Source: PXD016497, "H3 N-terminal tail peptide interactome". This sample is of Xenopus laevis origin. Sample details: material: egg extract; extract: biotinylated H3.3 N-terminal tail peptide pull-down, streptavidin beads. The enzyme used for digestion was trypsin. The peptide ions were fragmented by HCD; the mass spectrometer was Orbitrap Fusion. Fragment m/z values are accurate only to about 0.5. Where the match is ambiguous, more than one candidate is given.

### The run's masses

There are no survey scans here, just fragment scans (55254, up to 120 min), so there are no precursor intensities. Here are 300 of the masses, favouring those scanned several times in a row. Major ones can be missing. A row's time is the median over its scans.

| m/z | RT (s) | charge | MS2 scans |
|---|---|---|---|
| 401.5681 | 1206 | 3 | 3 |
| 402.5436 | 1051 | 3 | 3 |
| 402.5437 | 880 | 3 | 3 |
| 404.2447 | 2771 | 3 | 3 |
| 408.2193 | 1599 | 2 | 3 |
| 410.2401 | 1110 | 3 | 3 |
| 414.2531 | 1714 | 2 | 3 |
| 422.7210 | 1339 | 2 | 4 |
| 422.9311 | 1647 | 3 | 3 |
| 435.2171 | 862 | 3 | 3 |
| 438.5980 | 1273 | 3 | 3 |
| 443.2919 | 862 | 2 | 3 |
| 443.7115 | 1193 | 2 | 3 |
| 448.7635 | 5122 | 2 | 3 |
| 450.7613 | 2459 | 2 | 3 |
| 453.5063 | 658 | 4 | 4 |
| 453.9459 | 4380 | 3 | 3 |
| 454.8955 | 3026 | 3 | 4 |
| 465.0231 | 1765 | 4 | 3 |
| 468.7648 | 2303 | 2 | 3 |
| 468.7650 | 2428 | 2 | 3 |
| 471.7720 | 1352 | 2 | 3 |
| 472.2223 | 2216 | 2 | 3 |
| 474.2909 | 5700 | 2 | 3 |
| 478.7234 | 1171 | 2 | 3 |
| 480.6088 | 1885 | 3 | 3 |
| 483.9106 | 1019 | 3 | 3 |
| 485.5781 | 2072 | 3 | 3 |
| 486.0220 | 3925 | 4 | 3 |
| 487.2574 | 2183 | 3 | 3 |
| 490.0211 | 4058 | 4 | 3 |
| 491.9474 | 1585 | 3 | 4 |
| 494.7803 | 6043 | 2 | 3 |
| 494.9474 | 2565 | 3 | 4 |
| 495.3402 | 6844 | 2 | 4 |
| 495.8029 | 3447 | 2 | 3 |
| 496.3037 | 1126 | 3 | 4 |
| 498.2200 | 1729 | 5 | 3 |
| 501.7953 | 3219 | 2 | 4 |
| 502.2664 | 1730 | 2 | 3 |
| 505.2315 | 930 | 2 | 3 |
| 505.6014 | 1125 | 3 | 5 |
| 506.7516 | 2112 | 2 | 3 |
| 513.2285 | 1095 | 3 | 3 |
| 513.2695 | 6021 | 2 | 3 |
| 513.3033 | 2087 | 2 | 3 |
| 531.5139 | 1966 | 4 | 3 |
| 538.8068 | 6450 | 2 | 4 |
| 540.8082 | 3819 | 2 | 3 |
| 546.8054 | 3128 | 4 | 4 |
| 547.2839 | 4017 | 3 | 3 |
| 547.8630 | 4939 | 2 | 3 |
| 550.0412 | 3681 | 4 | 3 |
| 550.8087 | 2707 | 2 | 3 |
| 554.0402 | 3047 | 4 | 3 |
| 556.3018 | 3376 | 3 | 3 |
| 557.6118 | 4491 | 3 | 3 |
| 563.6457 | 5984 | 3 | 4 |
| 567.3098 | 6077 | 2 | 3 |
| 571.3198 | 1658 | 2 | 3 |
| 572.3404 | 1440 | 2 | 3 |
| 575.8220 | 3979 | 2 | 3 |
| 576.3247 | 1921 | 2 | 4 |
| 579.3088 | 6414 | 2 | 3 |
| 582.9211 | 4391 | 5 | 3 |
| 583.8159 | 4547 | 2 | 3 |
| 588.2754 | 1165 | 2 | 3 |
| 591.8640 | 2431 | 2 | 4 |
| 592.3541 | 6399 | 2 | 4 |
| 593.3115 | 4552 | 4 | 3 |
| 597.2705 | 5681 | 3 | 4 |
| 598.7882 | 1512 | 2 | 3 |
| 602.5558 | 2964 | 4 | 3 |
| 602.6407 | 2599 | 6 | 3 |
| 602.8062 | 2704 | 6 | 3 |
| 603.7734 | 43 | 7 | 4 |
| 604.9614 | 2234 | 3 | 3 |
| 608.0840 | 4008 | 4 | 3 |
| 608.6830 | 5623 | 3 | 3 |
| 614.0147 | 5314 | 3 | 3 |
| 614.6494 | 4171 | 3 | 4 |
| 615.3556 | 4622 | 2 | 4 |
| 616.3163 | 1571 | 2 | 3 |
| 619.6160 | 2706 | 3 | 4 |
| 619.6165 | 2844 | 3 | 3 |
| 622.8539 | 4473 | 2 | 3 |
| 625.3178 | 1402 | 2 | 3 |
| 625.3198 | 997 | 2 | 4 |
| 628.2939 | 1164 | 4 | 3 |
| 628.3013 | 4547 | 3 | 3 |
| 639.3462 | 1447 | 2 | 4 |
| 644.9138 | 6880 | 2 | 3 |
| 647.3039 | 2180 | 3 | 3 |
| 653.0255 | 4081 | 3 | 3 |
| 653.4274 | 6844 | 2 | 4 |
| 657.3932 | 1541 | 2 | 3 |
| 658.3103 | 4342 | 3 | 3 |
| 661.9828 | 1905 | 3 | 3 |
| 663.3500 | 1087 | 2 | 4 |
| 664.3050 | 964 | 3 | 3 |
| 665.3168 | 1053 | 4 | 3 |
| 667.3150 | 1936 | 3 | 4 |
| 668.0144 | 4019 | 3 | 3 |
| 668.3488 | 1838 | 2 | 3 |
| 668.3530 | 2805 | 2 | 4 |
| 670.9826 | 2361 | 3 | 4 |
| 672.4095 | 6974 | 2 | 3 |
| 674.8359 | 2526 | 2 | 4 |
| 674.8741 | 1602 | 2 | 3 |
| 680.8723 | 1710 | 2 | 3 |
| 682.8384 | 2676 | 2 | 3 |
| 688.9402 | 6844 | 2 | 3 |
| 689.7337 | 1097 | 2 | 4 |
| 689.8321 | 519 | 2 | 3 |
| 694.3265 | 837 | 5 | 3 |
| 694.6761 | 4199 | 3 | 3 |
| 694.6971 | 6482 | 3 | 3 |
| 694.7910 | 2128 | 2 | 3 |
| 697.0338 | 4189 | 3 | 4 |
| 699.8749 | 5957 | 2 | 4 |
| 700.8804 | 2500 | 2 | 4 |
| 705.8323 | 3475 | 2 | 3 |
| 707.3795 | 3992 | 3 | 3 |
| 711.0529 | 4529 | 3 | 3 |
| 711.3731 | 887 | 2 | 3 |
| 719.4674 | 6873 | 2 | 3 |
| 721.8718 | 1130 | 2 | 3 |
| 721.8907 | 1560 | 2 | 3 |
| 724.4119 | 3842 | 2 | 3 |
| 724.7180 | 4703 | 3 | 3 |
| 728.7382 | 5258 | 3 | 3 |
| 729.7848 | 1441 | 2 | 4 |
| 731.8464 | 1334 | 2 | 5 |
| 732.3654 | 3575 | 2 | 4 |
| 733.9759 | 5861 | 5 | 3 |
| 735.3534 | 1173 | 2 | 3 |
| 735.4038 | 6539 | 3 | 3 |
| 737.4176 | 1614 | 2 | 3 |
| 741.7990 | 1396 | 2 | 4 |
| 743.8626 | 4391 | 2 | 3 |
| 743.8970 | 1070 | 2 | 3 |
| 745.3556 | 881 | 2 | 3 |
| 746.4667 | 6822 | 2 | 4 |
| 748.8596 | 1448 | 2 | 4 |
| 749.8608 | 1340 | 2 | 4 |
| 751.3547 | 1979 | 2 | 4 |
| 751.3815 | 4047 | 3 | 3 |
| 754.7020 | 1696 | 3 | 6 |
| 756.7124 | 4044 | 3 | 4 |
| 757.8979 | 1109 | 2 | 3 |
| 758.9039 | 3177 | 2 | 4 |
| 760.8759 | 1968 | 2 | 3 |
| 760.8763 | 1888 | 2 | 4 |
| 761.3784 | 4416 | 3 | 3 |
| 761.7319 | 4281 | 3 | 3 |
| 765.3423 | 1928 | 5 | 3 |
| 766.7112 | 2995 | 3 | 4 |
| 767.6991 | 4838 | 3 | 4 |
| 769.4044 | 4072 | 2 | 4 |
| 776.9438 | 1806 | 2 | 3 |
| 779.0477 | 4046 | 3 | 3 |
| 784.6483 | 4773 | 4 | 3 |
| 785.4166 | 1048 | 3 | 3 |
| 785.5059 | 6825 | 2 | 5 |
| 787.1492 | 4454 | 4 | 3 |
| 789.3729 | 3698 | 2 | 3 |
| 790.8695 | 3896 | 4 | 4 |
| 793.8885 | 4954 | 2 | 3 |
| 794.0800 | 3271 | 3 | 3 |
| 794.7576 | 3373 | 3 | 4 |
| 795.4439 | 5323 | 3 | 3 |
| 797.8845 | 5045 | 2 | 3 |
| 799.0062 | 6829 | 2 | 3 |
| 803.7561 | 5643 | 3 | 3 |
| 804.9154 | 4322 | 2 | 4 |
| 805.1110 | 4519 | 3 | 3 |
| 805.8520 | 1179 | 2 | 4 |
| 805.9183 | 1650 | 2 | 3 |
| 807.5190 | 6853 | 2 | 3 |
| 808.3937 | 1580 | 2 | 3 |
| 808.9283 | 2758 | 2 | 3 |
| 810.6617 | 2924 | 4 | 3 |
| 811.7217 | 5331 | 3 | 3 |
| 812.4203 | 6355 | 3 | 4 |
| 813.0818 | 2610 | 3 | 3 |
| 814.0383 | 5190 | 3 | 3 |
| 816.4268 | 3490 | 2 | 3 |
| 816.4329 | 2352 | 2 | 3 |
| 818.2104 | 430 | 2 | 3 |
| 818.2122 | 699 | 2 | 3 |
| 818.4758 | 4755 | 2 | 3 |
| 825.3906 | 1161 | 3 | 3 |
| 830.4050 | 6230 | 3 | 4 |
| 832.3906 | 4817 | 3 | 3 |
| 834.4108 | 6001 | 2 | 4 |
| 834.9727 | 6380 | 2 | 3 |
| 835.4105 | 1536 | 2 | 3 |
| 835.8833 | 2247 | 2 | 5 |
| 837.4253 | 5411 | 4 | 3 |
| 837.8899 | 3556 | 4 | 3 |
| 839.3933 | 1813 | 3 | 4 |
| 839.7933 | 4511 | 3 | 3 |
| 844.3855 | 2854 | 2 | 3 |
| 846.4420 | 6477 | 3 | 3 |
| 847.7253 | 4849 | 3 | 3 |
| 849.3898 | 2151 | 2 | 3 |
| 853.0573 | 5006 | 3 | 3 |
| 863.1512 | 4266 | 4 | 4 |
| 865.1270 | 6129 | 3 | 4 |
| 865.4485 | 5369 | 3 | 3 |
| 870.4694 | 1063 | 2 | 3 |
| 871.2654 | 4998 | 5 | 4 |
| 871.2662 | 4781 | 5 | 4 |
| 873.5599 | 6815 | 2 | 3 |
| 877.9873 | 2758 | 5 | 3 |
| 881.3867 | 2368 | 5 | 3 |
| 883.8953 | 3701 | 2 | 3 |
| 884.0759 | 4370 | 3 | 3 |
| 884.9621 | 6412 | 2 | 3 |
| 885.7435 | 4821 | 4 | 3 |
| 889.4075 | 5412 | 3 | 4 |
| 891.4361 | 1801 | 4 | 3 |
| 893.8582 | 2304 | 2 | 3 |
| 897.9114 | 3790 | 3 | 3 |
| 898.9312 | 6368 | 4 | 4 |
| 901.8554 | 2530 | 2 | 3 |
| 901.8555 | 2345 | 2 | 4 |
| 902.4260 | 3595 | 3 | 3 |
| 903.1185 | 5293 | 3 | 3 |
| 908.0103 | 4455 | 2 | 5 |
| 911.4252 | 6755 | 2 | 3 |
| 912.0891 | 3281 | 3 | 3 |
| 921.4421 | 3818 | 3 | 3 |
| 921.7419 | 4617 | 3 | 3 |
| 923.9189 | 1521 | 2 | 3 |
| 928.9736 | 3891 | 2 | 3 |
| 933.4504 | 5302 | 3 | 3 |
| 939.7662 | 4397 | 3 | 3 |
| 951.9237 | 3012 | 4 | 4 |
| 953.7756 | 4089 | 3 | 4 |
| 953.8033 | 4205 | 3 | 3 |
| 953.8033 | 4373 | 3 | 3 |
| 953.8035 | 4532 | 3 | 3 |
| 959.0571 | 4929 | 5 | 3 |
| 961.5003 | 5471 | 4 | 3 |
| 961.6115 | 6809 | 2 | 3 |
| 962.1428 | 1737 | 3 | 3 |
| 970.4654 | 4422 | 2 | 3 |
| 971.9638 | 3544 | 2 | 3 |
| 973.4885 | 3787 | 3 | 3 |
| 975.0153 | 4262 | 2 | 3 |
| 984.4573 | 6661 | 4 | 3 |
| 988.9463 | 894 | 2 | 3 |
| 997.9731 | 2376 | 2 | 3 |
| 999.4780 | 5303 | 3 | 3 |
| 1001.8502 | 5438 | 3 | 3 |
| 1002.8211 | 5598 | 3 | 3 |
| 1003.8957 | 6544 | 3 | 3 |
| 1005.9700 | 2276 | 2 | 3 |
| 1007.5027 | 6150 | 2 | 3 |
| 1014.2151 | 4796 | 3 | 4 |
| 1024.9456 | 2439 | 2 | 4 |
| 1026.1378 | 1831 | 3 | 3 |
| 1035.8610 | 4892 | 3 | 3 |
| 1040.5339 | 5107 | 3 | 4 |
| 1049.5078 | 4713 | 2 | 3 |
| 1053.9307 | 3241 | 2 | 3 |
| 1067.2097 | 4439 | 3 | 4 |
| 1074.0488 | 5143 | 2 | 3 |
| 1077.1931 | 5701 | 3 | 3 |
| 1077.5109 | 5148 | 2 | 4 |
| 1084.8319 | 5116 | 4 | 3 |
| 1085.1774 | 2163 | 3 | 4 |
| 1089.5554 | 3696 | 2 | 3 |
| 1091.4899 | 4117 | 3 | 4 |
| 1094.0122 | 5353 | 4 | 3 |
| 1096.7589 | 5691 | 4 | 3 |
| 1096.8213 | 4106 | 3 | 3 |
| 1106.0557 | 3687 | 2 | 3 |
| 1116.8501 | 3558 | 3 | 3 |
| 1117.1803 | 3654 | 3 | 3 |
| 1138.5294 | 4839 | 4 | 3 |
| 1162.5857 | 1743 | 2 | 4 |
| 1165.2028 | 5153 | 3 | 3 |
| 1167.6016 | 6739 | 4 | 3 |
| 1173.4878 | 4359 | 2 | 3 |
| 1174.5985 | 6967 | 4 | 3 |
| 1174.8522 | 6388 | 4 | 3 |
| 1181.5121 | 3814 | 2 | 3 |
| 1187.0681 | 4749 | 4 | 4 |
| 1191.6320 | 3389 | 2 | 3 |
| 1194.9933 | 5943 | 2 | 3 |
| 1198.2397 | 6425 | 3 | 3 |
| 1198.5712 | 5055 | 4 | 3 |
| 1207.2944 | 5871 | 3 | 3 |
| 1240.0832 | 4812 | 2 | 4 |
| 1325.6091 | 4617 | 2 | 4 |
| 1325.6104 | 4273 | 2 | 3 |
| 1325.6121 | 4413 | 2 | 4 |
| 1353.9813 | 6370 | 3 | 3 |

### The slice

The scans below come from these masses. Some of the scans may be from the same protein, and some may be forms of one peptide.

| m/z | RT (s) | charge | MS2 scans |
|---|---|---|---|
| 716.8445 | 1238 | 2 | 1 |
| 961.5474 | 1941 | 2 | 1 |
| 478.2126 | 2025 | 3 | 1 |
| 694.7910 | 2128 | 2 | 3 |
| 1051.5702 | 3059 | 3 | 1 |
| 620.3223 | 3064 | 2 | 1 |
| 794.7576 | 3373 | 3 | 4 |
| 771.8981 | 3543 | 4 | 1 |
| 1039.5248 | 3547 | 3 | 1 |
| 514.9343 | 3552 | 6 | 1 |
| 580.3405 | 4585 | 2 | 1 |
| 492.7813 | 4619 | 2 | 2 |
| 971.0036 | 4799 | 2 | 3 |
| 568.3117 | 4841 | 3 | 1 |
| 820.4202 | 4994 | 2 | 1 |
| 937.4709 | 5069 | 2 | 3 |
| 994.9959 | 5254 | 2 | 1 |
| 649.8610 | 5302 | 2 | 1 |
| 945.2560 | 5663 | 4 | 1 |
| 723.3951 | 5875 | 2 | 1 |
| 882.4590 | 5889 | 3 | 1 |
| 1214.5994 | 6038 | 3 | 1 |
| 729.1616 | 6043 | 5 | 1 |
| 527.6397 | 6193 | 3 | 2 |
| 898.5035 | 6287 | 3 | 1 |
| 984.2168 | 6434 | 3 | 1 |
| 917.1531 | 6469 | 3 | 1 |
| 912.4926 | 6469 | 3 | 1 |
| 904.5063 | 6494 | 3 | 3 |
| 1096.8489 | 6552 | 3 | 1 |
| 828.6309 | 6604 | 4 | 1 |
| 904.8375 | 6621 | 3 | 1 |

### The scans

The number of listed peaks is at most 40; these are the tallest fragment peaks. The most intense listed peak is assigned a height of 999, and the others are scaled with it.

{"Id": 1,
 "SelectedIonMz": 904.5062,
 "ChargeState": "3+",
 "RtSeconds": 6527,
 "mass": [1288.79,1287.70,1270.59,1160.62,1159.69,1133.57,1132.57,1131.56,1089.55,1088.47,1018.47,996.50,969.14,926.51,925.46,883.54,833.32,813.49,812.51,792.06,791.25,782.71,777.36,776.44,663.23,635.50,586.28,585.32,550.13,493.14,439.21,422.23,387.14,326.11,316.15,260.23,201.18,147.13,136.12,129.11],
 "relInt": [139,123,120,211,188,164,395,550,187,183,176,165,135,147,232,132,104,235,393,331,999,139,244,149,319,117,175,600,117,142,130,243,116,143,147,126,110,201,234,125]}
Interpretation: ADEAYLIGKGLPPVQAYLNIPDIIK
Estimated confidence: confident
Source protein: Pyruvate carboxylase (LOC108715122, A0A1L8GCZ4)
Assigned peaks: y14^2+ 791.25; y5 585.32; b11 1131.56; b11 M+1 1132.57; y7 or b16^2+ 812.51; b6 or b13^2+ 663.23; b15^2+ 777.36; Imm-Y 136.12; y8 925.46; y1 147.13; y10 1159.69; y9 1088.47; b10 1018.47; y5 M+1 586.28; b7 776.44; b3 316.15; y8 M+1 926.51; y2 260.23; y1-18 129.11; y11 1287.70; y11-17 1270.59; b5 550.13; b4 387.14; b8 833.32

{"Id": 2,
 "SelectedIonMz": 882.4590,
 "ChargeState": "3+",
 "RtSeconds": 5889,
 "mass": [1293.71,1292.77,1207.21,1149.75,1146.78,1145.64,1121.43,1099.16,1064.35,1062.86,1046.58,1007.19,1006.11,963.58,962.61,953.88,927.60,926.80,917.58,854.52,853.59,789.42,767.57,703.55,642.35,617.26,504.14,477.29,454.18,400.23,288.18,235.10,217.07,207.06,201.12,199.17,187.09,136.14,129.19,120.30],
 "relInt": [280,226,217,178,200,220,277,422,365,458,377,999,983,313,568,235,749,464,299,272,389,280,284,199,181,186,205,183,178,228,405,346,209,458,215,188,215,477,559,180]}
Interpretation: AYSEALSAFGN[Deamidated]GALFVEKFIEKPR
Estimated confidence: probable
Source protein: Pyruvate carboxylase (LOC108715122, A0A1L8GCZ4)
Assigned peaks: y18^2+ 1006.11; y17^2+ 962.61; Imm-Y 136.14; y16^2+ 926.80; y19^2+ 1062.86; a2 207.06; y15^2+ 853.59; y8 1046.58; b2 235.10; y7 917.58; y13^2+ 767.57; y6 789.42; y3 400.23; y10 1292.77; y9 1145.64; y3^2+ 201.12; b2-18 217.07; b5-18 504.14; y9 M+1 1146.78; y11^2+ 703.55; b6-18 617.26; y5 642.35

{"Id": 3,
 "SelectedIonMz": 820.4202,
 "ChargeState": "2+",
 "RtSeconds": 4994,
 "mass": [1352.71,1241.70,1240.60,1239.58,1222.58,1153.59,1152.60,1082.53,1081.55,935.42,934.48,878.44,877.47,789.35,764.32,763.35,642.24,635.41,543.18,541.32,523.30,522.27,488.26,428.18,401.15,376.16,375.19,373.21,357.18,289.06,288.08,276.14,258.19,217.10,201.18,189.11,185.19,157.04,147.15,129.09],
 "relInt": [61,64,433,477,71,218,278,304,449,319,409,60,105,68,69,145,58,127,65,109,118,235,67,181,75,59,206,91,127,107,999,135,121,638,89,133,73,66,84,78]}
Interpretation: SEALSAFGNGALFVEK
Estimated confidence: confident
Source protein: Pyruvate carboxylase (LOC108715122, A0A1L8GCZ4)
Assigned peaks: b3 288.08; b2 217.10; y12 1239.58; y10 1081.55; y12 M+1 1240.60; y9 934.48; y10 M+1 1082.53; y11 1152.60; y4 522.27; y11 M+1 1153.59; y3 375.19; b8 or y7 763.35; y2 276.14; a2 189.11; y3-18 357.18; y5 635.41; y2-18 258.19; b6-18 or y10^2+ 541.32; y8 877.47; a4 373.21; y1 147.15; y1-18 129.09; b4 401.15; y12-17 1222.58; b5 488.26; y13 1352.71; y8 M+1 878.44; y3 M+1 376.16

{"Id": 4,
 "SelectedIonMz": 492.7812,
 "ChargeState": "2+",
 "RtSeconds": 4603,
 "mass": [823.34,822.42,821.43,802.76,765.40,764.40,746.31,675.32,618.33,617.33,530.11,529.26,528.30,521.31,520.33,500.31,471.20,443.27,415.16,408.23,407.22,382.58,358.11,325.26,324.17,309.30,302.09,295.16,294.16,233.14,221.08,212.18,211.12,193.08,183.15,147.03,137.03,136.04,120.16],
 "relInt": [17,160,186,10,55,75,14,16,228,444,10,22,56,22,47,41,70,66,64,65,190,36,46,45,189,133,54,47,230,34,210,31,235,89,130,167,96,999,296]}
Interpretation: YGFPIIFK
Estimated confidence: confident
Source protein: Pyruvate carboxylase (LOC108715122, A0A1L8GCZ4)
Assigned peaks: y5 617.33; Imm-F 120.16; y2 294.16; y5 M+1 618.33; b2 221.08; y3 407.22; y7 821.43; y1 147.03; y5^2+ 309.30; a2 193.08; y6 764.40; y3 M+1 408.23; y4 520.33; y4 M+1 521.31

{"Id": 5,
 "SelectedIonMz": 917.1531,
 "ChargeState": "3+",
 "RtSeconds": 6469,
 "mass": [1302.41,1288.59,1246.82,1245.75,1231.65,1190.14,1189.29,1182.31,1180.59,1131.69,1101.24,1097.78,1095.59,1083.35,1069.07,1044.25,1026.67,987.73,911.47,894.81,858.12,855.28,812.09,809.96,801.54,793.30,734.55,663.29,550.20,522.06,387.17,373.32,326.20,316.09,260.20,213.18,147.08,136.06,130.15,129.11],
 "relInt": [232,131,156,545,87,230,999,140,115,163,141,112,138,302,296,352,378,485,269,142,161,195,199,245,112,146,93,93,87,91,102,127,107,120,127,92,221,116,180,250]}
Interpretation: unassigned

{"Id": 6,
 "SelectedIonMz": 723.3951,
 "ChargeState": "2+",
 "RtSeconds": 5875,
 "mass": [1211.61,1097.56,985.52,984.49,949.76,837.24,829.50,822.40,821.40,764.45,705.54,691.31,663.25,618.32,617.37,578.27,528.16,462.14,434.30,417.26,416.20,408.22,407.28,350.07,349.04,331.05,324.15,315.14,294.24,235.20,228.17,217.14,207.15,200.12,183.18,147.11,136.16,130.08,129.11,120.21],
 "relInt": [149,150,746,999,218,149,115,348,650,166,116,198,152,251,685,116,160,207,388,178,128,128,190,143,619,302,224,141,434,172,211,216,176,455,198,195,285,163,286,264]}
Relative to scan 4, the neutral mass is about 461.23 Da heavier. The peaks in common include scan 4's y1, y2, y3, y5, y6 and y7.
Interpretation: FSNIYGFPIIFK
Estimated confidence: confident
Source protein: Pyruvate carboxylase (LOC108715122, A0A1L8GCZ4)
Assigned peaks: y8 984.49; y8 M+1 985.52; y5 617.37; y7 821.40; b3 349.04; y2 294.24; y7 M+1 822.40; b3-18 331.05; y1-18 129.11; Imm-Y 136.16; y5 M+1 618.32; b2-18 217.14; b4 462.14; y1 147.11; y3 407.28; a2 207.15; b2 235.20; y6 764.45; y9 1097.56; y10 1211.61; b3 M+1 350.07; b7 829.50

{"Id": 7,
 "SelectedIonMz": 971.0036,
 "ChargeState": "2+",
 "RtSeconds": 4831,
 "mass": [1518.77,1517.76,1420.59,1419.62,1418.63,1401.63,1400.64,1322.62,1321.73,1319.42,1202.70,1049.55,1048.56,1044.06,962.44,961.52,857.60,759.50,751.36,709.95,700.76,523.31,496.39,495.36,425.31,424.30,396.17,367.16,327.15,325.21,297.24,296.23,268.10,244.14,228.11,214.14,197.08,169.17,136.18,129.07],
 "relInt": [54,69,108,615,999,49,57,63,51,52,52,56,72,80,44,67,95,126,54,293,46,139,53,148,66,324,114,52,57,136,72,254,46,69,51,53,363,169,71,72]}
Interpretation: AGVPVVPGTDSPISCLTEAK
Estimated confidence: probable
Source protein: Pyruvate carboxylase (LOC108715122, A0A1L8GCZ4)
Assigned peaks: y14 1418.63; y14 M+1 1419.62; b5 424.30; y14^2+ 709.95; a6 495.36; b6 523.31; b4 325.21; y15^2+ 759.50; a5 396.17; y17^2+ 857.60; y10 1048.56; y15 1517.76; y9 961.52; b5 M+1 425.31; y14-18 1400.64; y7 751.36; y15 M+1 1518.77; y13 1321.73; b3 228.11

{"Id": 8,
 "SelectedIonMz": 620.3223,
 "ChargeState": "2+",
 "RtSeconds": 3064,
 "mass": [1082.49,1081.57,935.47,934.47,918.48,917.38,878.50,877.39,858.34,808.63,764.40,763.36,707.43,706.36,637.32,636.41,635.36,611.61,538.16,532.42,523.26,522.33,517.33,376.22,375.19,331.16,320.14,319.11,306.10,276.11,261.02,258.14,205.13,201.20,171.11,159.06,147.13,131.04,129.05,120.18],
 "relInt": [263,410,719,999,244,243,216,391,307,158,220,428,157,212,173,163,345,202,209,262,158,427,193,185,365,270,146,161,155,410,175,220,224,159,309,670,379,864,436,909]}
Compared with scan 3, this peptide measures about 400.20 Da lighter. Shared peaks include that scan's y1, y2, y3, y4, y5, y8, y9 and y10.
Interpretation: SAFGNGALFVEK
Estimated confidence: confident
Source protein: Pyruvate carboxylase (LOC108715122, A0A1L8GCZ4)
Assigned peaks: y9 934.47; Imm-F 120.18; a2 131.04; y9 M+1 935.47; b2 159.06; y1-18 129.05; y7 763.36; y4 522.33; y2 276.11; y10 1081.57; y8 877.39; y1 147.13; y3 375.19; y5 635.36; y10 M+1 1082.49; y10-18^2+ 532.42; y9-17 917.38; y2-18 258.14; y7 M+1 764.40; y8 M+1 878.50; y6 706.36; prec-18^2+ 611.61; y5 M+1 636.41; y4 M+1 523.26; b3 306.10

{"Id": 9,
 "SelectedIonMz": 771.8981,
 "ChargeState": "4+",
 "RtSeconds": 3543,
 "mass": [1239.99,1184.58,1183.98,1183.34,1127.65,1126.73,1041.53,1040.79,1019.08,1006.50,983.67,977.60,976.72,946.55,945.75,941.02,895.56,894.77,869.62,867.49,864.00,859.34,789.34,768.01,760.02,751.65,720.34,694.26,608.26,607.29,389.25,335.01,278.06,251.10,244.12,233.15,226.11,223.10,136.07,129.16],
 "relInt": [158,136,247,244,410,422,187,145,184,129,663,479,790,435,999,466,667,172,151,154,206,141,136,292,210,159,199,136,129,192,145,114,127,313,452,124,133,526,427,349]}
Interpretation: HIEVQILGDKYGNVVHLYERDCSIQR
Estimated confidence: probable
Source protein: Pyruvate carboxylase (LOC108715122, A0A1L8GCZ4)
Assigned peaks: y24^3+ 945.75; y16^2+ 976.72; a2 223.10; Imm-Y 136.07; y19^2+ 1126.73; b2 251.10; y20^2+ 1183.34; y12^2+ 760.02; b6 720.34; b5 607.29; y15^2+ 894.77; y19^3+ 751.65; b21^2+ or y21^2+ 1239.99; y22^3+ 869.62; y17^2+ 1040.79; y7-18 859.34; y17^3+ 694.26; y20^3+ 789.34; y8 1006.50; b2-18 233.15

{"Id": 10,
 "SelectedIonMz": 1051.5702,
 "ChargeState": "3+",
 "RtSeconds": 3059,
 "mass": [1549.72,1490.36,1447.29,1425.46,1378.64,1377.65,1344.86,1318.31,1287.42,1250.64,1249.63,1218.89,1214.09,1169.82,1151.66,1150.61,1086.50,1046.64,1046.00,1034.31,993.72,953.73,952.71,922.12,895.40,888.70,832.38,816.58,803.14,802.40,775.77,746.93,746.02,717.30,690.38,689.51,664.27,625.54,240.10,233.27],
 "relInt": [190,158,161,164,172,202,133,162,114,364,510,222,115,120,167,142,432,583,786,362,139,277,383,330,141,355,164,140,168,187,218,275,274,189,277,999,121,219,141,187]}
Interpretation: FIEKPRHIEVQILGDKYGNVVHLYER
Estimated confidence: confident
Source protein: Pyruvate carboxylase (LOC108715122, A0A1L8GCZ4)
Assigned peaks: b11^2+ or y11^2+ 689.51; b10 or y10 1249.63; y9 1086.50; b16^2+ or y16^2+ 952.71; b17^2+ 1034.31; y15^2+ or b15^2+ 888.70; y23^3+ 922.12; y12^2+ or b19^3+ 746.93; b12^2+ 746.02; b21^2+ 1218.89; b10^2+ or y10^2+ 625.54; y13^2+ 775.77; y11 or b11 1377.65; y13 1549.72; y5 717.30; b13^2+ 802.40; y14^2+ 832.38; b24^2+ 1425.46; y22^2+ 1318.31; b9 1150.61; b25^3+ or y17-17^2+ 993.72; b22^2+ 1287.42

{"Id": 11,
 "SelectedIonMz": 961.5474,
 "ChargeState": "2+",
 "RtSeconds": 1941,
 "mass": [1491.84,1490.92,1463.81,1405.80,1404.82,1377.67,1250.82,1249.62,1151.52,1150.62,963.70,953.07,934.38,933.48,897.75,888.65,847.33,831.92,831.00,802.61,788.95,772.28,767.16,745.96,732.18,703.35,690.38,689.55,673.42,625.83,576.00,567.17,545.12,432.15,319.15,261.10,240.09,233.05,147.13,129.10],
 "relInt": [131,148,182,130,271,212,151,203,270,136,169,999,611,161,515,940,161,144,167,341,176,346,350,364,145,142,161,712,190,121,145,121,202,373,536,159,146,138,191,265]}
Relative to scan 10, the neutral mass is about 1230.61 Da lighter. Shared peaks include scan 10's b9, b12^2+ and b13^2+. Shifted by that mass, divided by the ion's charge: scan 10's y13 to 319.15 (y3 here), y22^2+ to 703.35 (y12^2+ here).
Interpretation: FIEKPRHIEVQILGDK
Estimated confidence: confident
Source protein: Pyruvate carboxylase (LOC108715122, A0A1L8GCZ4)
Assigned peaks: b11^2+ 689.55; y3 319.15; y4 432.15; b12^2+ 745.96; y13^2+ 767.16; y7 772.28; b13^2+ 802.61; y12 1404.82; y10 1151.52; y1-18 129.10; b11 1377.67; b10 1249.62; y5 545.12; y1 147.13; y6 673.42; b14^2+ 831.00; b2 261.10; b12 1490.92; b9^2+ or y10^2+ 576.00; y12^2+ 703.35; a2 233.05; b9 1150.62; b12 M+1 1491.84; y12 M+1 1405.80

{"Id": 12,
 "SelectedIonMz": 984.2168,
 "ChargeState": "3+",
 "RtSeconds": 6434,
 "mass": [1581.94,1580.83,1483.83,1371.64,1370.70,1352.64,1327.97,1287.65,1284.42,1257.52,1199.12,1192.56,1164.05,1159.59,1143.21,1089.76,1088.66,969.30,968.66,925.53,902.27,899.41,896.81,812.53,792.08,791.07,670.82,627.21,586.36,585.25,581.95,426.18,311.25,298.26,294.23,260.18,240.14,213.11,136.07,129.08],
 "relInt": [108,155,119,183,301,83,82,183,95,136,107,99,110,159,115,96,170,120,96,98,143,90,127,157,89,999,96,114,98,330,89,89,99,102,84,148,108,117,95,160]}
Compared with scan 1, this peptide measures about 239.13 Da heavier. Shared peaks include scan 1's y2, y5, y8, y9, y10, y11 and y14^2+. Shifted by that mass, divided by the ion's charge: scan 1's b10 to 1257.52 (b12 here), b11 to 1370.70 (b13 here), b15^2+ to 896.81 (b17^2+ here).
Interpretation: [Gln->pyro-Glu]-QKADEAYLIGKGLPPVQAYLNIPDIIK
Estimated confidence: confident
Source protein: Pyruvate carboxylase (LOC108715122, A0A1L8GCZ4)
Assigned peaks: y14^2+ 791.07; y5 585.25; b13 1370.70; y11 1287.65; b13 M+1 1371.64; y9 1088.66; y1-18 129.08; y10 1159.59; y7 812.53; y14 1580.83; y2 260.18; b8 902.27; b12 1257.52; b17^2+ 896.81; y13 1483.83; y17^3+ 627.21; b2 240.14; y14 M+1 1581.94; y22^2+ 1199.12; b3 311.25; y8 925.53; y5 M+1 586.36; y18^2+ 968.66; y9 M+1 1089.76; Imm-Y 136.07; b4 426.18; b3-17 294.23; b13-18 1352.64

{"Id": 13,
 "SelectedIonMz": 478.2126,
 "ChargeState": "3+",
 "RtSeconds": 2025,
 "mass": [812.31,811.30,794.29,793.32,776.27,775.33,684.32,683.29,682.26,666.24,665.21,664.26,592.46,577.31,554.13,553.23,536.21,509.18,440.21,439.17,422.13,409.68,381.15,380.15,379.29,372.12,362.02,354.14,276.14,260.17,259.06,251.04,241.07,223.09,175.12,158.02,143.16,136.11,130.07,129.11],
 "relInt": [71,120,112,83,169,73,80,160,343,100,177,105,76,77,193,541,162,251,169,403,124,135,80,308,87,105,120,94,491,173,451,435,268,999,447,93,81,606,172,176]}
Interpretation: SYEELEENYTR
Estimated confidence: confident
Source protein: Pyruvate carboxylase (LOC108715122, A0A1L8GCZ4)
Assigned peaks: a2 223.09; Imm-Y 136.11; y4 553.23; y2 276.14; y2-17 259.06; y1 175.12; b2 251.04; y3 439.17; y5 682.26; b3 380.15; b4 509.18; y4 M+1 554.13; y4-17 536.21; y5 M+1 683.29; y3-17 422.13; y6 811.30; b3-18 362.02; y6-17 794.29; y5-18 or y10-18^2+ 664.26; y1-17 158.02; y6-18 793.32; b3 M+1 381.15; y6 M+1 812.31

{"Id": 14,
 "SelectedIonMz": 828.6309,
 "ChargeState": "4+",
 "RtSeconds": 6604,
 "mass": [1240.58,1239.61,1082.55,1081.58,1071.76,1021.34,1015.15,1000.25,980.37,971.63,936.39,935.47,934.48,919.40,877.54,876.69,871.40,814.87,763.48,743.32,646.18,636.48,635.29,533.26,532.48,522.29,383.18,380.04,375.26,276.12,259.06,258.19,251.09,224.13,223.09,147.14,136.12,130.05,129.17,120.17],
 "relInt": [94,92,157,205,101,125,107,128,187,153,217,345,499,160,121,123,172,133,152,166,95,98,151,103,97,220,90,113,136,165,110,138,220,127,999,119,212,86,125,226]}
Against scan 3, the neutral mass is about 1671.67 Da heavier. Recurring here: scan 3's y1, y2, y3, y4, y5, y9, y10 and y12.
Interpretation: SYEELEENYTRAYSEALSAFGNGALFVEK with an aluminium ion in place of three protons (+23.958 Da); the site is not settled
Estimated confidence: probable
Source protein: Pyruvate carboxylase (LOC108715122, A0A1L8GCZ4)
Assigned peaks: a2 223.09; y9 934.48; y9 M+1 935.47; Imm-F 120.17; b2 251.09; y4 522.29; Imm-Y 136.12; y10 1081.58; b16^2+ 980.37; b14-18^2+ 871.40; y2 276.12; y10 M+1 1082.55; y7 763.48; y5 635.29; y2-18 or b4-18^2+ 258.19; y3 375.26; b8-18 1000.25; y1-18 129.17; y27^3+ 1021.34; y1 147.14; b3 380.04; b4 533.26; b5 646.18; y12 1239.61

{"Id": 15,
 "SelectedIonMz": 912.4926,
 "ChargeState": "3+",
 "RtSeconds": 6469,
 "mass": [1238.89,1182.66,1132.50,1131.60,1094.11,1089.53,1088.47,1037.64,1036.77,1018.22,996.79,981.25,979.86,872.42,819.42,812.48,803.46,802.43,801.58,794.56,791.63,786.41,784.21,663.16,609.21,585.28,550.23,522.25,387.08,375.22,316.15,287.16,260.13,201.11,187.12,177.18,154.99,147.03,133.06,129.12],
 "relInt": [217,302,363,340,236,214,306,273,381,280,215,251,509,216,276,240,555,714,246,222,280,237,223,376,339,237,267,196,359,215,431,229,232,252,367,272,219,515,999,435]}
Interpretation: ADEAYLIGKGLPPVQAYLNIPDIIK with an aluminium ion in place of three protons (+23.958 Da) (unlocalised)
Estimated confidence: possible
Source protein: Pyruvate carboxylase (LOC108715122, A0A1L8GCZ4), if the peptide is right
Assigned peaks: y1 147.03; y1-18 129.12; b3 316.15; y19^2+ 1036.77; b6 or b13^2+ 663.16; b2 or y3^2+ 187.12; b4 387.08; b11 1131.60; y5 609.21; b10 1018.22; y7-17 819.42; b5 550.23; b16^2+ 812.48; y20^2+ 1094.11; y2 260.13; b23^2+ 1238.89; a5 522.25

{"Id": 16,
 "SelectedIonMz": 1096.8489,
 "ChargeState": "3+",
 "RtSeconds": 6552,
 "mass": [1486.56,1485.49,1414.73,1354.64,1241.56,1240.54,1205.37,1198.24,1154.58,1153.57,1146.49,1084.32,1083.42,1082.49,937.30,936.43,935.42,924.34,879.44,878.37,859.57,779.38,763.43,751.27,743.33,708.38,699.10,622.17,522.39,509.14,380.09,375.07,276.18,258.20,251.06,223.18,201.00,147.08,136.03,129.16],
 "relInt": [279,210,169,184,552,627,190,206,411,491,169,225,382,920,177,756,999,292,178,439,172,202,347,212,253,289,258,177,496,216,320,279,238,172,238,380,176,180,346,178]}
Compared with scan 14, the neutral mass is about 22.97 Da lighter. The peaks in common include that scan's b2, b3, y1, y2, y3, y4 and y7.
Interpretation: SYEELEENYTRAYSEALSAFGN[Deamidated]GALFVEK
Estimated confidence: confident
Source protein: Pyruvate carboxylase (LOC108715122, A0A1L8GCZ4)
Assigned peaks: y9 935.42; y10 1082.49; y9 M+1 936.43; y12 1240.54; y12 M+1 1241.56; y4 522.39; y11 1153.57; y8 878.37; y11 M+1 1154.58; y10 M+1 1083.42; a2 223.18; y7 763.43; Imm-Y 136.03; b3 380.09; b15-17^2+ or b15-18^2+ 924.34; y3 375.07; b12^2+ 743.33; y2 276.18; b2 251.06; b4 509.14; b6 751.27; b12 1485.49; y22^2+ 1205.37; y1 147.08; y8 M+1 879.44; b5 622.17; y2-18 258.20; b14-18^2+ 859.57

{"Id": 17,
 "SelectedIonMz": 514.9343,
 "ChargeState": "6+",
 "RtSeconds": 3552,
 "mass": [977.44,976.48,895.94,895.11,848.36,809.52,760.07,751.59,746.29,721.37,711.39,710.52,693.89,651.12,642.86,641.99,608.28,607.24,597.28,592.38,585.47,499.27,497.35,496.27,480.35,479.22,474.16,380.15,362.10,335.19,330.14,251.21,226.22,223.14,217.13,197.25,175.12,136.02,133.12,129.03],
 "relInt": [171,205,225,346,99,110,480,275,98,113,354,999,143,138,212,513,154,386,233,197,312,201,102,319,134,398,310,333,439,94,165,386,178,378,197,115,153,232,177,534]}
The same neutral mass as scan 9, in a different charge state and at about the same time. Recurring here: scan 9's b2, b5, y12^2+, y15^2+, y16^2+ and y19^3+.
Interpretation: HIEVQILGDKYGNVVHLYERDCSIQR
Estimated confidence: confident
Source protein: Pyruvate carboxylase (LOC108715122, A0A1L8GCZ4)
Assigned peaks: y11^2+ 710.52; y10^2+ 641.99; y12^2+ 760.07; b3-18 362.10; b4 479.22; b5 607.24; b2 251.21; a2 223.14; y15^2+ 895.11; b3 380.15; y9^2+ 585.47; y19^3+ 751.59; y15^3+ 597.28; Imm-Y 136.02; y16^2+ 976.48; b5 M+1 608.28; y1 175.12; b18^3+ 693.89; b4 M+1 480.35; y6 721.37; y13^2+ 809.52

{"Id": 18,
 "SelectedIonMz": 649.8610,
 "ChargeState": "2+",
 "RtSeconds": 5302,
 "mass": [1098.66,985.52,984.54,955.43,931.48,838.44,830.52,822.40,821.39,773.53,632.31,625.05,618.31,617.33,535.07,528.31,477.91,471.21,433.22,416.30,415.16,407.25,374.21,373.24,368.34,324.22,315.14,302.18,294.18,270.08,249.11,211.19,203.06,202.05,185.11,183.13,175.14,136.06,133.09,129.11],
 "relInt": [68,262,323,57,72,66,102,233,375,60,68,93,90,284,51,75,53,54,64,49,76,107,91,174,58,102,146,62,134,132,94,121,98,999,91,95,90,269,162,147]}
Compared with scan 6, the neutral mass is about 147.07 Da lighter. The peaks in common include that scan's y2, y3, y5, y7 and y8. Shifted by that mass: that scan's b3 to 202.05 (b2 here), b4 to 315.14 (b3 here).
Interpretation: SNIYGFPIIFK
Estimated confidence: confident
Source protein: Pyruvate carboxylase (LOC108715122, A0A1L8GCZ4)
Assigned peaks: b2 202.05; y7 821.39; y8 984.54; y5 617.33; Imm-Y 136.06; y7 M+1 822.40; y1-18 129.11; b3 315.14; y2 294.18; y3 407.25; b2-17 185.11; y5 M+1 618.31

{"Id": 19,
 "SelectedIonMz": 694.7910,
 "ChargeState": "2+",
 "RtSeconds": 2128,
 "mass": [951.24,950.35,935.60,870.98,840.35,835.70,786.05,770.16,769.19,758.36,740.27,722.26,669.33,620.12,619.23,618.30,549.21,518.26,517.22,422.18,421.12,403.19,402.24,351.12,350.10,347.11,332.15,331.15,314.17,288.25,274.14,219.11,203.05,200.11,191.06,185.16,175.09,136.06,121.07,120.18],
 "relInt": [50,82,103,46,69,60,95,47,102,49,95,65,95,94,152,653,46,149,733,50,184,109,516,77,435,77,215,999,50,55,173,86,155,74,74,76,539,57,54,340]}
Interpretation: SDFAQAC[Trioxidation]TDAGVR
Estimated confidence: probable
Source protein: Pyruvate carboxylase (LOC108715122, A0A1L8GCZ4)
Assigned peaks: y3 331.15; y5 517.22; y6 618.30; y1 175.09; y4 402.24; b3 350.10; Imm-F 120.18; b4 421.12; y2 274.14; b2 203.05; y6 M+1 619.23; y5 M+1 518.26; y7 769.19; y9-18 950.35; b3 M+1 351.12; b2-18 185.16; y8 840.35; y3-17 314.17; b4 M+1 422.18; y7 M+1 770.16; b5 549.21

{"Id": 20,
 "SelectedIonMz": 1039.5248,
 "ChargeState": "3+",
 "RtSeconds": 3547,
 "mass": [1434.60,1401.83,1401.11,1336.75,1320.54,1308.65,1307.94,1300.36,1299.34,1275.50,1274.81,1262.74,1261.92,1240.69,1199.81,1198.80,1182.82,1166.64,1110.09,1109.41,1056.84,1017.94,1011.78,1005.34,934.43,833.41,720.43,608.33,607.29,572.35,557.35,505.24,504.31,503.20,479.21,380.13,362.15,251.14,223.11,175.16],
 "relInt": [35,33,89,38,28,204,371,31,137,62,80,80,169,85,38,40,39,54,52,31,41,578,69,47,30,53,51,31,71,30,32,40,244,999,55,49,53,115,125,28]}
Interpretation: HIEVQILGDKYGNVVHLYERDC[Dioxidation]SIQR
Estimated confidence: unlikely
Source protein: Pyruvate carboxylase (LOC108715122, A0A1L8GCZ4), if the peptide is right
Assigned peaks: y4 503.20; b22^2+ 1307.94; y4 M+1 504.31; b22-17^2+ 1299.34; a2 223.11; b2 251.14; b5 607.29; b4 479.21; b3-18 362.15; b6 720.43; b3 380.13; b9 1005.34; b20^2+ 1182.82; y11-17 1434.60; b5 M+1 608.33; y1 175.16

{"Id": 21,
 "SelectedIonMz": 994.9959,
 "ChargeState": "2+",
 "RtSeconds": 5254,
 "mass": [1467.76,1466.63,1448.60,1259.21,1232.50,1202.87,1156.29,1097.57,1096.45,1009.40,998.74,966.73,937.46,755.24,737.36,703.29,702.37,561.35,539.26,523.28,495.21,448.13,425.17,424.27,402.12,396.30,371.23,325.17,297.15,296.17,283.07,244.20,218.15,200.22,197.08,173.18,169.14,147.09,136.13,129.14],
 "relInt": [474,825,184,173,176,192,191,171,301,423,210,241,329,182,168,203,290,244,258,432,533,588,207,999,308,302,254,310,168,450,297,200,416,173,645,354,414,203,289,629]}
Against scan 7, the neutral mass is about 47.98 Da heavier. Shared peaks include that scan's b4, b5 and b6. Moved by the same mass: that scan's y9 to 1009.40, y10 to 1096.45, y14 to 1466.63.
Interpretation: AGVPVVPGTDSPISC[Trioxidation]LTEAK
Estimated confidence: probable
Source protein: Pyruvate carboxylase (LOC108715122, A0A1L8GCZ4)
Assigned peaks: b5 424.27; y14 1466.63; b2 or y1-18 129.14; y4 448.13; y14 M+1 1467.76; b6 523.28; y9 1009.40; y2 218.15; b4 325.17; y10 1096.45; y5 561.35; b5 M+1 425.17; y1 147.09; y14-18 1448.60; a3 or y2-18 200.22; y10 M+1 1097.57

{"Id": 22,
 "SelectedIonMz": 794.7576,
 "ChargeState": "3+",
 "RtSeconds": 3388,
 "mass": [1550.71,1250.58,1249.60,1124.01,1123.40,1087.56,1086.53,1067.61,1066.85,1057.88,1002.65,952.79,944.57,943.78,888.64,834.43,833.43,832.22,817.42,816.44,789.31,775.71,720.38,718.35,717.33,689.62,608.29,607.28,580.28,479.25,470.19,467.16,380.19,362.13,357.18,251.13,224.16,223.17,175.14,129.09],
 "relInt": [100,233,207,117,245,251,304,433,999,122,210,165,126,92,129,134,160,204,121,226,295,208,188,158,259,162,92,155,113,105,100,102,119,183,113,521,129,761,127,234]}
Relative to scan 17, the neutral mass is about 702.31 Da lighter. Shared peaks include that scan's b2, b3, b4, b5 and y1.
Interpretation: HIEVQILGDKYGNVVHLYER
Estimated confidence: confident
Source protein: Pyruvate carboxylase (LOC108715122, A0A1L8GCZ4)
Assigned peaks: y18^2+ 1066.85; a2 223.17; b2 251.13; y9 1086.53; y5 717.33; y9 M+1 1087.56; y19^2+ 1123.40; y6 816.44; y13^2+ or b14-17^2+ 775.71; y10 1249.60; y14^2+ 832.22; b6 720.38; b3-18 362.13; y16^2+ 952.79; y11^2+ 689.62; y5 M+1 718.35; b5 607.28; y15^2+ 888.64; y1 175.14; y6 M+1 817.42; b3 380.19; y4 580.28; b4 479.25; y3 467.16

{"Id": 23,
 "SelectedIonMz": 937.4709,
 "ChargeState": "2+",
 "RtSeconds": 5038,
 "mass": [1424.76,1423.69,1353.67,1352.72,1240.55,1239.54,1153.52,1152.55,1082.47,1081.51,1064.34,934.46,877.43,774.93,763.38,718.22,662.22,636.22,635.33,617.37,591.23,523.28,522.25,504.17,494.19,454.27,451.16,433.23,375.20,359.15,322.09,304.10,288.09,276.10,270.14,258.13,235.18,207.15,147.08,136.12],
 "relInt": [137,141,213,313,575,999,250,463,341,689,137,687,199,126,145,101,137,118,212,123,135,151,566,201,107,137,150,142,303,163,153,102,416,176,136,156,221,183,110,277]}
Relative to scan 3, this peptide measures about 234.10 Da heavier. Recurring here: scan 3's y2, y3, y4, y8, y9, y10, y11 and y13. Moved by the same mass: that scan's b2 to 451.16 (b4 here).
Interpretation: AYSEALSAFGNGALFVEK
Estimated confidence: confident
Source protein: Pyruvate carboxylase (LOC108715122, A0A1L8GCZ4)
Assigned peaks: y12 or b13 1239.54; y10 1081.51; y9 934.46; y4 522.25; y11 1152.55; y10 M+1 1082.47; y13 1352.72; y3 375.20; Imm-Y 136.12; y11 M+1 1153.52; b2 235.18; y13 M+1 1353.67; y5 or b6 635.33; b5-18 504.17; y8 877.43; a2 207.15; y2 276.10; y2-18 258.13; b3 322.09; y4 M+1 523.28; b4 451.16; y7 763.38; b4-18 433.23; y14 1423.69; y14 M+1 1424.76; y5-18 or b6-18 617.37; y1 147.08; a5 494.19; b3-18 304.10

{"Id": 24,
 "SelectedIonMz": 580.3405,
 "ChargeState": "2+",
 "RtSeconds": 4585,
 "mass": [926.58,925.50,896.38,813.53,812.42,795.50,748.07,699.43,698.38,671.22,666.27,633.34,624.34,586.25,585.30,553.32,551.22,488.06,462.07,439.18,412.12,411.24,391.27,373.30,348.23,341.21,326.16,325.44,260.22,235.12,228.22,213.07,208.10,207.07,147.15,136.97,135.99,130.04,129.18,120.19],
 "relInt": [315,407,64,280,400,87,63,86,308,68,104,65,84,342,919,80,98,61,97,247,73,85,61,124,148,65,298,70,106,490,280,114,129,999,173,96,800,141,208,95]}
Relative to scan 1, this peptide measures about 1551.83 Da lighter. The peaks in common include that scan's y1, y2, y5 and y8.
Interpretation: AYLNIPDIIK
Estimated confidence: confident
Source protein: Pyruvate carboxylase (LOC108715122, A0A1L8GCZ4)
Assigned peaks: a2 207.07; y5 585.30; Imm-Y 135.99; b2 235.12; y8 925.50; y7 812.42; y5 M+1 586.25; y6 698.38; y1 147.15; b3 348.23; y3 373.30; y2 260.22; b4 462.07; y7-17 795.50; y6 M+1 699.43

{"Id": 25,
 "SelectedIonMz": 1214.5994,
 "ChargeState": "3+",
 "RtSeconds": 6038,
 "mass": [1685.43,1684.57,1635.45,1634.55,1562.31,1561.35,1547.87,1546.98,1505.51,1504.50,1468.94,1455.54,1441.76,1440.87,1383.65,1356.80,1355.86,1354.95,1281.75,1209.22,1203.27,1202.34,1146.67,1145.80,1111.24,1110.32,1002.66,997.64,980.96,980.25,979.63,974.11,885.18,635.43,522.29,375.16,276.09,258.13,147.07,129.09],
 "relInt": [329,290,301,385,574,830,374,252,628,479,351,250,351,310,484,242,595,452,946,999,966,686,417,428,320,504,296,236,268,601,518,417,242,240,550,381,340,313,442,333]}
Relative to scan 23, the neutral mass is about 1767.85 Da heavier. The peaks in common include scan 23's y1, y2, y3 and y4.
Interpretation: VVRSYEELEENYTRAYSEALSAFGNGALFVEK
Estimated confidence: probable
Source protein: Pyruvate carboxylase (LOC108715122, A0A1L8GCZ4)
Assigned peaks: b20^2+ 1202.34; y4 522.29; b26^3+ 979.63; b18^2+ 1110.32; b24^2+ 1383.65; b27^2+ 1504.50; b23^2+ 1354.95; y1 147.07; b19^2+ 1145.80; b29^2+ 1634.55; y3 375.16; b26^2+ 1468.94; y2 276.09; y1-18 129.09; b14^2+ 885.18; y5 635.43

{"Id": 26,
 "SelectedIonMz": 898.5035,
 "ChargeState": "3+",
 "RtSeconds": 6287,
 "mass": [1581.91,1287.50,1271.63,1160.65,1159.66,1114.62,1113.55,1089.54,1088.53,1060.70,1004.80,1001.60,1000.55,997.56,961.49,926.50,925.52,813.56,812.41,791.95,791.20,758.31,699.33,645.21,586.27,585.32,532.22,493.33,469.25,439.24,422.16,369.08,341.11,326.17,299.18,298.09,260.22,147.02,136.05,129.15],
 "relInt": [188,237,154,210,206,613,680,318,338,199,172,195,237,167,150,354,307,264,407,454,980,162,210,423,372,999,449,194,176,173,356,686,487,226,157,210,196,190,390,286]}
Relative to scan 1, this peptide measures about 18.01 Da lighter. Recurring here: that scan's y1, y2, y5, y8, y9, y10, y11 and y14^2+. Shifted by that mass: that scan's b3 to 298.09, b4 to 369.08, b5 to 532.22, b7 to 758.31, b10 to 1000.55.
Interpretation: AD[Dehydrated]EAYLIGKGLPPVQAYLNIPDIIK
Estimated confidence: possible
Alternatives: ADE[Dehydrated]AYLIGKGLPPVQAYLNIPDIIK (unlikely)
The peaks do not settle the modification site.
Source protein: Pyruvate carboxylase (LOC108715122, A0A1L8GCZ4)
Assigned peaks for the first candidate: y5 585.32; y14^2+ 791.20; b4 369.08; b11 1113.55; a4 341.11; b5 532.22; b6 645.21; y7 812.41; Imm-Y 136.05; y5 M+1 586.27; y9 1088.53; y8 925.52; y1-18 129.15; y7 M+1 813.56; y11 1287.50; b10 1000.55; b3 298.09; y10 1159.66; y2 260.22; y1 147.02; b7 758.31

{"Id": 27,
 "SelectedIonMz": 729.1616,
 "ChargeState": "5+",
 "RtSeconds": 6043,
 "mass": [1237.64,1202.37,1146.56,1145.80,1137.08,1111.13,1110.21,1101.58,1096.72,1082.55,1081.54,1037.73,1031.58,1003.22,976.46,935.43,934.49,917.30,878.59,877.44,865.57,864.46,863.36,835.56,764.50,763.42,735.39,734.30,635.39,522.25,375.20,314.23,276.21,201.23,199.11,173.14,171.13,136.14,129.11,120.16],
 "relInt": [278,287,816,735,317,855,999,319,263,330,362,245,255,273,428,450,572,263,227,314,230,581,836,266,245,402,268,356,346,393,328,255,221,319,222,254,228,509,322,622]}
Same neutral mass as scan 25, in a different charge state and at about the same time. Recurring here: scan 25's b18^2+, b19^2+, b20^2+, y2, y3, y4 and y5.
Interpretation: VVRSYEELEENYTRAYSEALSAFGNGALFVEK
Estimated confidence: confident
Source protein: Pyruvate carboxylase (LOC108715122, A0A1L8GCZ4)
Assigned peaks: b18^2+ 1110.21; b7 863.36; b19^2+ 1145.80; Imm-F 120.16; b7 M+1 864.46; y9 934.49; Imm-Y 136.14; b8 976.46; y7 763.42; y4 522.25; y10 1081.54; b6 734.30; y5 635.39; y3 375.20; y1-18 129.11; y8 877.44; b20^2+ 1202.37; b27^3+ 1003.22; y29^3+ 1096.72; y7 M+1 764.50; a2 171.13; y8 M+1 878.59; b2 199.11; y2 276.21

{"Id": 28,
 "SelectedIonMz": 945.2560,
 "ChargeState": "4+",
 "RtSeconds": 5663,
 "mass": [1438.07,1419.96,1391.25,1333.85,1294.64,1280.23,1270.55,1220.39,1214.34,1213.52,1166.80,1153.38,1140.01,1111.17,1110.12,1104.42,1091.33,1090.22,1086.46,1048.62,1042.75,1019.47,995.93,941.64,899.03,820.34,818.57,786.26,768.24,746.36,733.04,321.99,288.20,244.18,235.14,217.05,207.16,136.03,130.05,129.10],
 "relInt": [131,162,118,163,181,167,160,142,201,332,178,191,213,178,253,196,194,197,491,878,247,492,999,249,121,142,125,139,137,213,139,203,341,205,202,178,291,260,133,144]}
Interpretation: AYSEALSAFGNGALFVEKFIEKPRHIEVQILGDK with an M+1 precursor
Estimated confidence: possible
Alternatives: AYSEALSAFGN[Deamidated]GALFVEKFIEKPRHIEVQILGDK (unlikely)
A deamidated peptide is hard to tell from a heavier isotope of the unmodified one.
Source protein: Pyruvate carboxylase (LOC108715122, A0A1L8GCZ4)
Assigned peaks for the first candidate: y26^3+ 995.93; y28^3+ 1048.62; y27^3+ 1019.47; y20^2+ 1213.52; Imm-Y 136.03; y19^2+ 1140.01; b3 321.99; b2 235.14; y18^2+ 1090.22; b2-18 or y4^2+ 217.05; y23^2+ 1333.85; y1-18 129.10; y24^2+ 1391.25

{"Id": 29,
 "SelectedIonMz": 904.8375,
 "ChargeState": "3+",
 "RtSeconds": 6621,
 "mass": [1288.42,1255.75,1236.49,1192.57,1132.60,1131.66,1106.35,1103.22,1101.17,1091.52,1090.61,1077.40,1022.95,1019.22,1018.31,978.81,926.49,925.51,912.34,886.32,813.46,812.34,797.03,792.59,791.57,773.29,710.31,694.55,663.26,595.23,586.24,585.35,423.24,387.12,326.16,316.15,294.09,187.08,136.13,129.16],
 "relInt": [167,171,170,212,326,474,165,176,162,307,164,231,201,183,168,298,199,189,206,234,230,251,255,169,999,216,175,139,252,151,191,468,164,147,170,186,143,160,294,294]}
Relative to scan 1, this peptide measures about 0.99 Da heavier. Shared peaks include that scan's b3, b4, b11, y5 and y14^2+.
Interpretation: ADEAYLIGKGLPPVQAYLN[Deamidated]IPDIIK
Estimated confidence: likely
Alternatives: ADEAYLIGKGLPPVQ[Deamidated]AYLNIPDIIK (unlikely)
The peaks do not settle the modification site.
Source protein: Pyruvate carboxylase (LOC108715122, A0A1L8GCZ4)
Assigned peaks for the first candidate: y14^2+ 791.57; b11 1131.66; y5 585.35; b11 M+1 1132.60; y1-18 129.16; Imm-Y 136.13; b6 663.26; b16^2+ 812.34; y7 813.46; y8 926.49; y5 M+1 586.24; b3 316.15; b2 187.08; b4 387.12; y12^2+ 694.55

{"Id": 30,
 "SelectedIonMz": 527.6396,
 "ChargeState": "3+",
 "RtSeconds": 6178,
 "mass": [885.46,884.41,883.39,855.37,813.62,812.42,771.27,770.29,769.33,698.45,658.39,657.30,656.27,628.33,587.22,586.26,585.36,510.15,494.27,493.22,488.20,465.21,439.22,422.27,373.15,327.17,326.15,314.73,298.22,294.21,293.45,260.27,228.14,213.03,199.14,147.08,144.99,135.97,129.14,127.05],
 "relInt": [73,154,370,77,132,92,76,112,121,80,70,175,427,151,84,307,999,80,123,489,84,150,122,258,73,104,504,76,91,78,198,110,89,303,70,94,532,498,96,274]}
Compared with scan 24, this peptide measures about 421.23 Da heavier. Recurring here: that scan's y1, y2, y3, y5, y6 and y7. Shifted by that mass: that scan's b2 to 656.27 (b6 here), b3 to 769.33 (b7 here), b4 to 883.39 (b8 here).
Interpretation: PPVQAYLNIPDIIK
Estimated confidence: confident
Source protein: Pyruvate carboxylase (LOC108715122, A0A1L8GCZ4)
Assigned peaks: y5 585.36; Imm-Y 135.97; b5 493.22; b6 656.27; b8 883.39; y5 M+1 586.26; b4 422.27; b6 M+1 657.30; b8 M+1 884.41; a6 628.33; a5 465.21; b5 M+1 494.27; b7 769.33; y2 260.27; y1-18 129.14; y1 147.08; y7 812.42; y4 488.20; y6 698.45; y3 373.15

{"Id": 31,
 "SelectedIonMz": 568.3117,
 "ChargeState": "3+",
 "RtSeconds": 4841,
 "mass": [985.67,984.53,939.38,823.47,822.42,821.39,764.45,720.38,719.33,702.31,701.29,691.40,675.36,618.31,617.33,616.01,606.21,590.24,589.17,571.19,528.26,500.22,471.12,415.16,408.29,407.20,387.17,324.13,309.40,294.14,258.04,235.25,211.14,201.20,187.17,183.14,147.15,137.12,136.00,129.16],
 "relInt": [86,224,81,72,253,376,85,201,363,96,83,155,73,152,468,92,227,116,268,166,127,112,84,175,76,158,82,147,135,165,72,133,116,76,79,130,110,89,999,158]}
Relative to scan 6, this peptide measures about 257.14 Da heavier. The peaks in common include scan 6's y1, y2, y3, y5, y6, y7 and y8. Shifted by that mass: scan 6's b3 to 606.21 (b5 here), b4 to 719.33 (b6 here).
Interpretation: KEFSNIYGFPIIFK
Estimated confidence: confident
Source protein: Pyruvate carboxylase (LOC108715122, A0A1L8GCZ4)
Assigned peaks: Imm-Y 136.00; y5 617.33; y7 821.39; b6 719.33; b5-17 589.17; y7 M+1 822.42; b5 606.21; y8 984.53; b6 M+1 720.38; y2 294.14; y3 407.20; y5 M+1 618.31; y5^2+ 309.40; b5-17 M+1 590.24; y1 147.15; b6-17 702.31; y8 M+1 985.67; y6 764.45; b6-18 701.29; b3-18 387.17; b8 939.38; b2 258.04

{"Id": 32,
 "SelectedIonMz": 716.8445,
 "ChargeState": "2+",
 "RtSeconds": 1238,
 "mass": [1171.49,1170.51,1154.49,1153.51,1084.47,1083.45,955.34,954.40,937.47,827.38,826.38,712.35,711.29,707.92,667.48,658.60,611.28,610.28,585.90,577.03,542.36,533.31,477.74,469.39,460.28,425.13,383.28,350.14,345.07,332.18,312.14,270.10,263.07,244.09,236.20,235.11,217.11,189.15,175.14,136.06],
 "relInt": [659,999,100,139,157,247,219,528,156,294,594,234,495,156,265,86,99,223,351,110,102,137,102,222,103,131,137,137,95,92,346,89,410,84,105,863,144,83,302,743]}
Interpretation: VYSEQDTGQIHR
Estimated confidence: confident
Source protein: Pyruvate carboxylase (LOC108715122, A0A1L8GCZ4)
Assigned peaks: y10 1170.51; a2 235.11; Imm-Y 136.06; y10 M+1 1171.49; y7 826.38; y8 954.40; y6 711.29; b2 263.07; y10^2+ 585.90; y2 312.14; y1 175.14; y7 M+1 827.38; y11^2+ 667.48; y9 1083.45; y6 M+1 712.35; y5 610.28; y8 M+1 955.34; y9 M+1 1084.47; y8-17 937.47; prec-18^2+ 707.92; y10-17 1153.51; y9-18^2+ 533.31; b3 350.14; y3 425.13; y9^2+ 542.36; y8^2+ 477.74; y10-17 M+1 1154.49; y5 M+1 611.28; b3-18 332.18

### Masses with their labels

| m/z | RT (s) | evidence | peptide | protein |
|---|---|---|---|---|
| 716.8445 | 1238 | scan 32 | VYSEQDTGQIHR | Pyruvate carboxylase (A0A1L8GCZ4) |
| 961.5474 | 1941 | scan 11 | FIEKPRHIEVQILGDK | Pyruvate carboxylase (A0A1L8GCZ4) |
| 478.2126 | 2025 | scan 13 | SYEELEENYTR | Pyruvate carboxylase (A0A1L8GCZ4) |
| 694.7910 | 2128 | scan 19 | SDFAQAC[Trioxidation]TDAGVR | Pyruvate carboxylase (A0A1L8GCZ4) |
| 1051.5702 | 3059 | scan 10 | FIEKPRHIEVQILGDKYGNVVHLYER | Pyruvate carboxylase (A0A1L8GCZ4) |
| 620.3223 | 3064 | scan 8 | SAFGNGALFVEK | Pyruvate carboxylase (A0A1L8GCZ4) |
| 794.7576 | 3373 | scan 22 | HIEVQILGDKYGNVVHLYER | Pyruvate carboxylase (A0A1L8GCZ4) |
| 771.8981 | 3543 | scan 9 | HIEVQILGDKYGNVVHLYERDCSIQR | Pyruvate carboxylase (A0A1L8GCZ4) |
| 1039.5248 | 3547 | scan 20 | HIEVQILGDKYGNVVHLYERDC[Dioxidation]SIQR (only a guess) | Pyruvate carboxylase (A0A1L8GCZ4), if the peptide is right |
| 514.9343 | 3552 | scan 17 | HIEVQILGDKYGNVVHLYERDCSIQR | Pyruvate carboxylase (A0A1L8GCZ4) |
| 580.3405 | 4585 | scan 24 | AYLNIPDIIK | Pyruvate carboxylase (A0A1L8GCZ4) |
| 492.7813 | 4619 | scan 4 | YGFPIIFK | Pyruvate carboxylase (A0A1L8GCZ4) |
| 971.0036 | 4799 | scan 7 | AGVPVVPGTDSPISCLTEAK | Pyruvate carboxylase (A0A1L8GCZ4) |
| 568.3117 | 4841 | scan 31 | KEFSNIYGFPIIFK | Pyruvate carboxylase (A0A1L8GCZ4) |
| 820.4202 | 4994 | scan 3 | SEALSAFGNGALFVEK | Pyruvate carboxylase (A0A1L8GCZ4) |
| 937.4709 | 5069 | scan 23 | AYSEALSAFGNGALFVEK | Pyruvate carboxylase (A0A1L8GCZ4) |
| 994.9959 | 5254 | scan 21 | AGVPVVPGTDSPISC[Trioxidation]LTEAK | Pyruvate carboxylase (A0A1L8GCZ4) |
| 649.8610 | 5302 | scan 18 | SNIYGFPIIFK | Pyruvate carboxylase (A0A1L8GCZ4) |
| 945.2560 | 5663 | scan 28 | AYSEALSAFGNGALFVEKFIEKPRHIEVQILGDK with an M+1 precursor (uncertain) | Pyruvate carboxylase (A0A1L8GCZ4) |
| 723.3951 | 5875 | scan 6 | FSNIYGFPIIFK | Pyruvate carboxylase (A0A1L8GCZ4) |
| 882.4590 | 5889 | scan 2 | AYSEALSAFGN[Deamidated]GALFVEKFIEKPR | Pyruvate carboxylase (A0A1L8GCZ4) |
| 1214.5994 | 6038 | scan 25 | VVRSYEELEENYTRAYSEALSAFGNGALFVEK | Pyruvate carboxylase (A0A1L8GCZ4) |
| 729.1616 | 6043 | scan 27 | VVRSYEELEENYTRAYSEALSAFGNGALFVEK | Pyruvate carboxylase (A0A1L8GCZ4) |
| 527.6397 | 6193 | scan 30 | PPVQAYLNIPDIIK | Pyruvate carboxylase (A0A1L8GCZ4) |
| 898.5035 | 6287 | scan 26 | AD[Dehydrated]EAYLIGKGLPPVQAYLNIPDIIK (site uncertain) | Pyruvate carboxylase (A0A1L8GCZ4) |
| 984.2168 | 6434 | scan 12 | [Gln->pyro-Glu]-QKADEAYLIGKGLPPVQAYLNIPDIIK | Pyruvate carboxylase (A0A1L8GCZ4) |
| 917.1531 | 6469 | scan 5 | unassigned | - |
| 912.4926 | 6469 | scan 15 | ADEAYLIGKGLPPVQAYLNIPDIIK with an aluminium ion in place of three protons (+23.958 Da); the site is not settled (only a guess) | Pyruvate carboxylase (A0A1L8GCZ4), if the peptide is right |
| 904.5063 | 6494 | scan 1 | ADEAYLIGKGLPPVQAYLNIPDIIK | Pyruvate carboxylase (A0A1L8GCZ4) |
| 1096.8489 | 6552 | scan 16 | SYEELEENYTRAYSEALSAFGN[Deamidated]GALFVEK | Pyruvate carboxylase (A0A1L8GCZ4) |
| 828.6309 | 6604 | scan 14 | SYEELEENYTRAYSEALSAFGNGALFVEK, carrying an aluminium ion in place of three protons (+23.958 Da) at an undetermined site | Pyruvate carboxylase (A0A1L8GCZ4) |
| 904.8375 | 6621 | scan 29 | ADEAYLIGKGLPPVQAYLN[Deamidated]IPDIIK (site uncertain) | Pyruvate carboxylase (A0A1L8GCZ4) |

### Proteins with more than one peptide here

- Scans 1, 2, 3, 4, 6, 7, 8, 9, 10, 11, 12, 13, 14, 16, 17, 18, 19, 21, 22, 23, 24, 25, 26, 27, 28, 29, 30, 31 and 32: 23 peptides of Pyruvate carboxylase (LOC108715122, A0A1L8GCZ4). These scans cover residues 66-104, 125-137, 162-194 and 206-269 of its 1177 residues. Scans 15 and 20 may belong here too.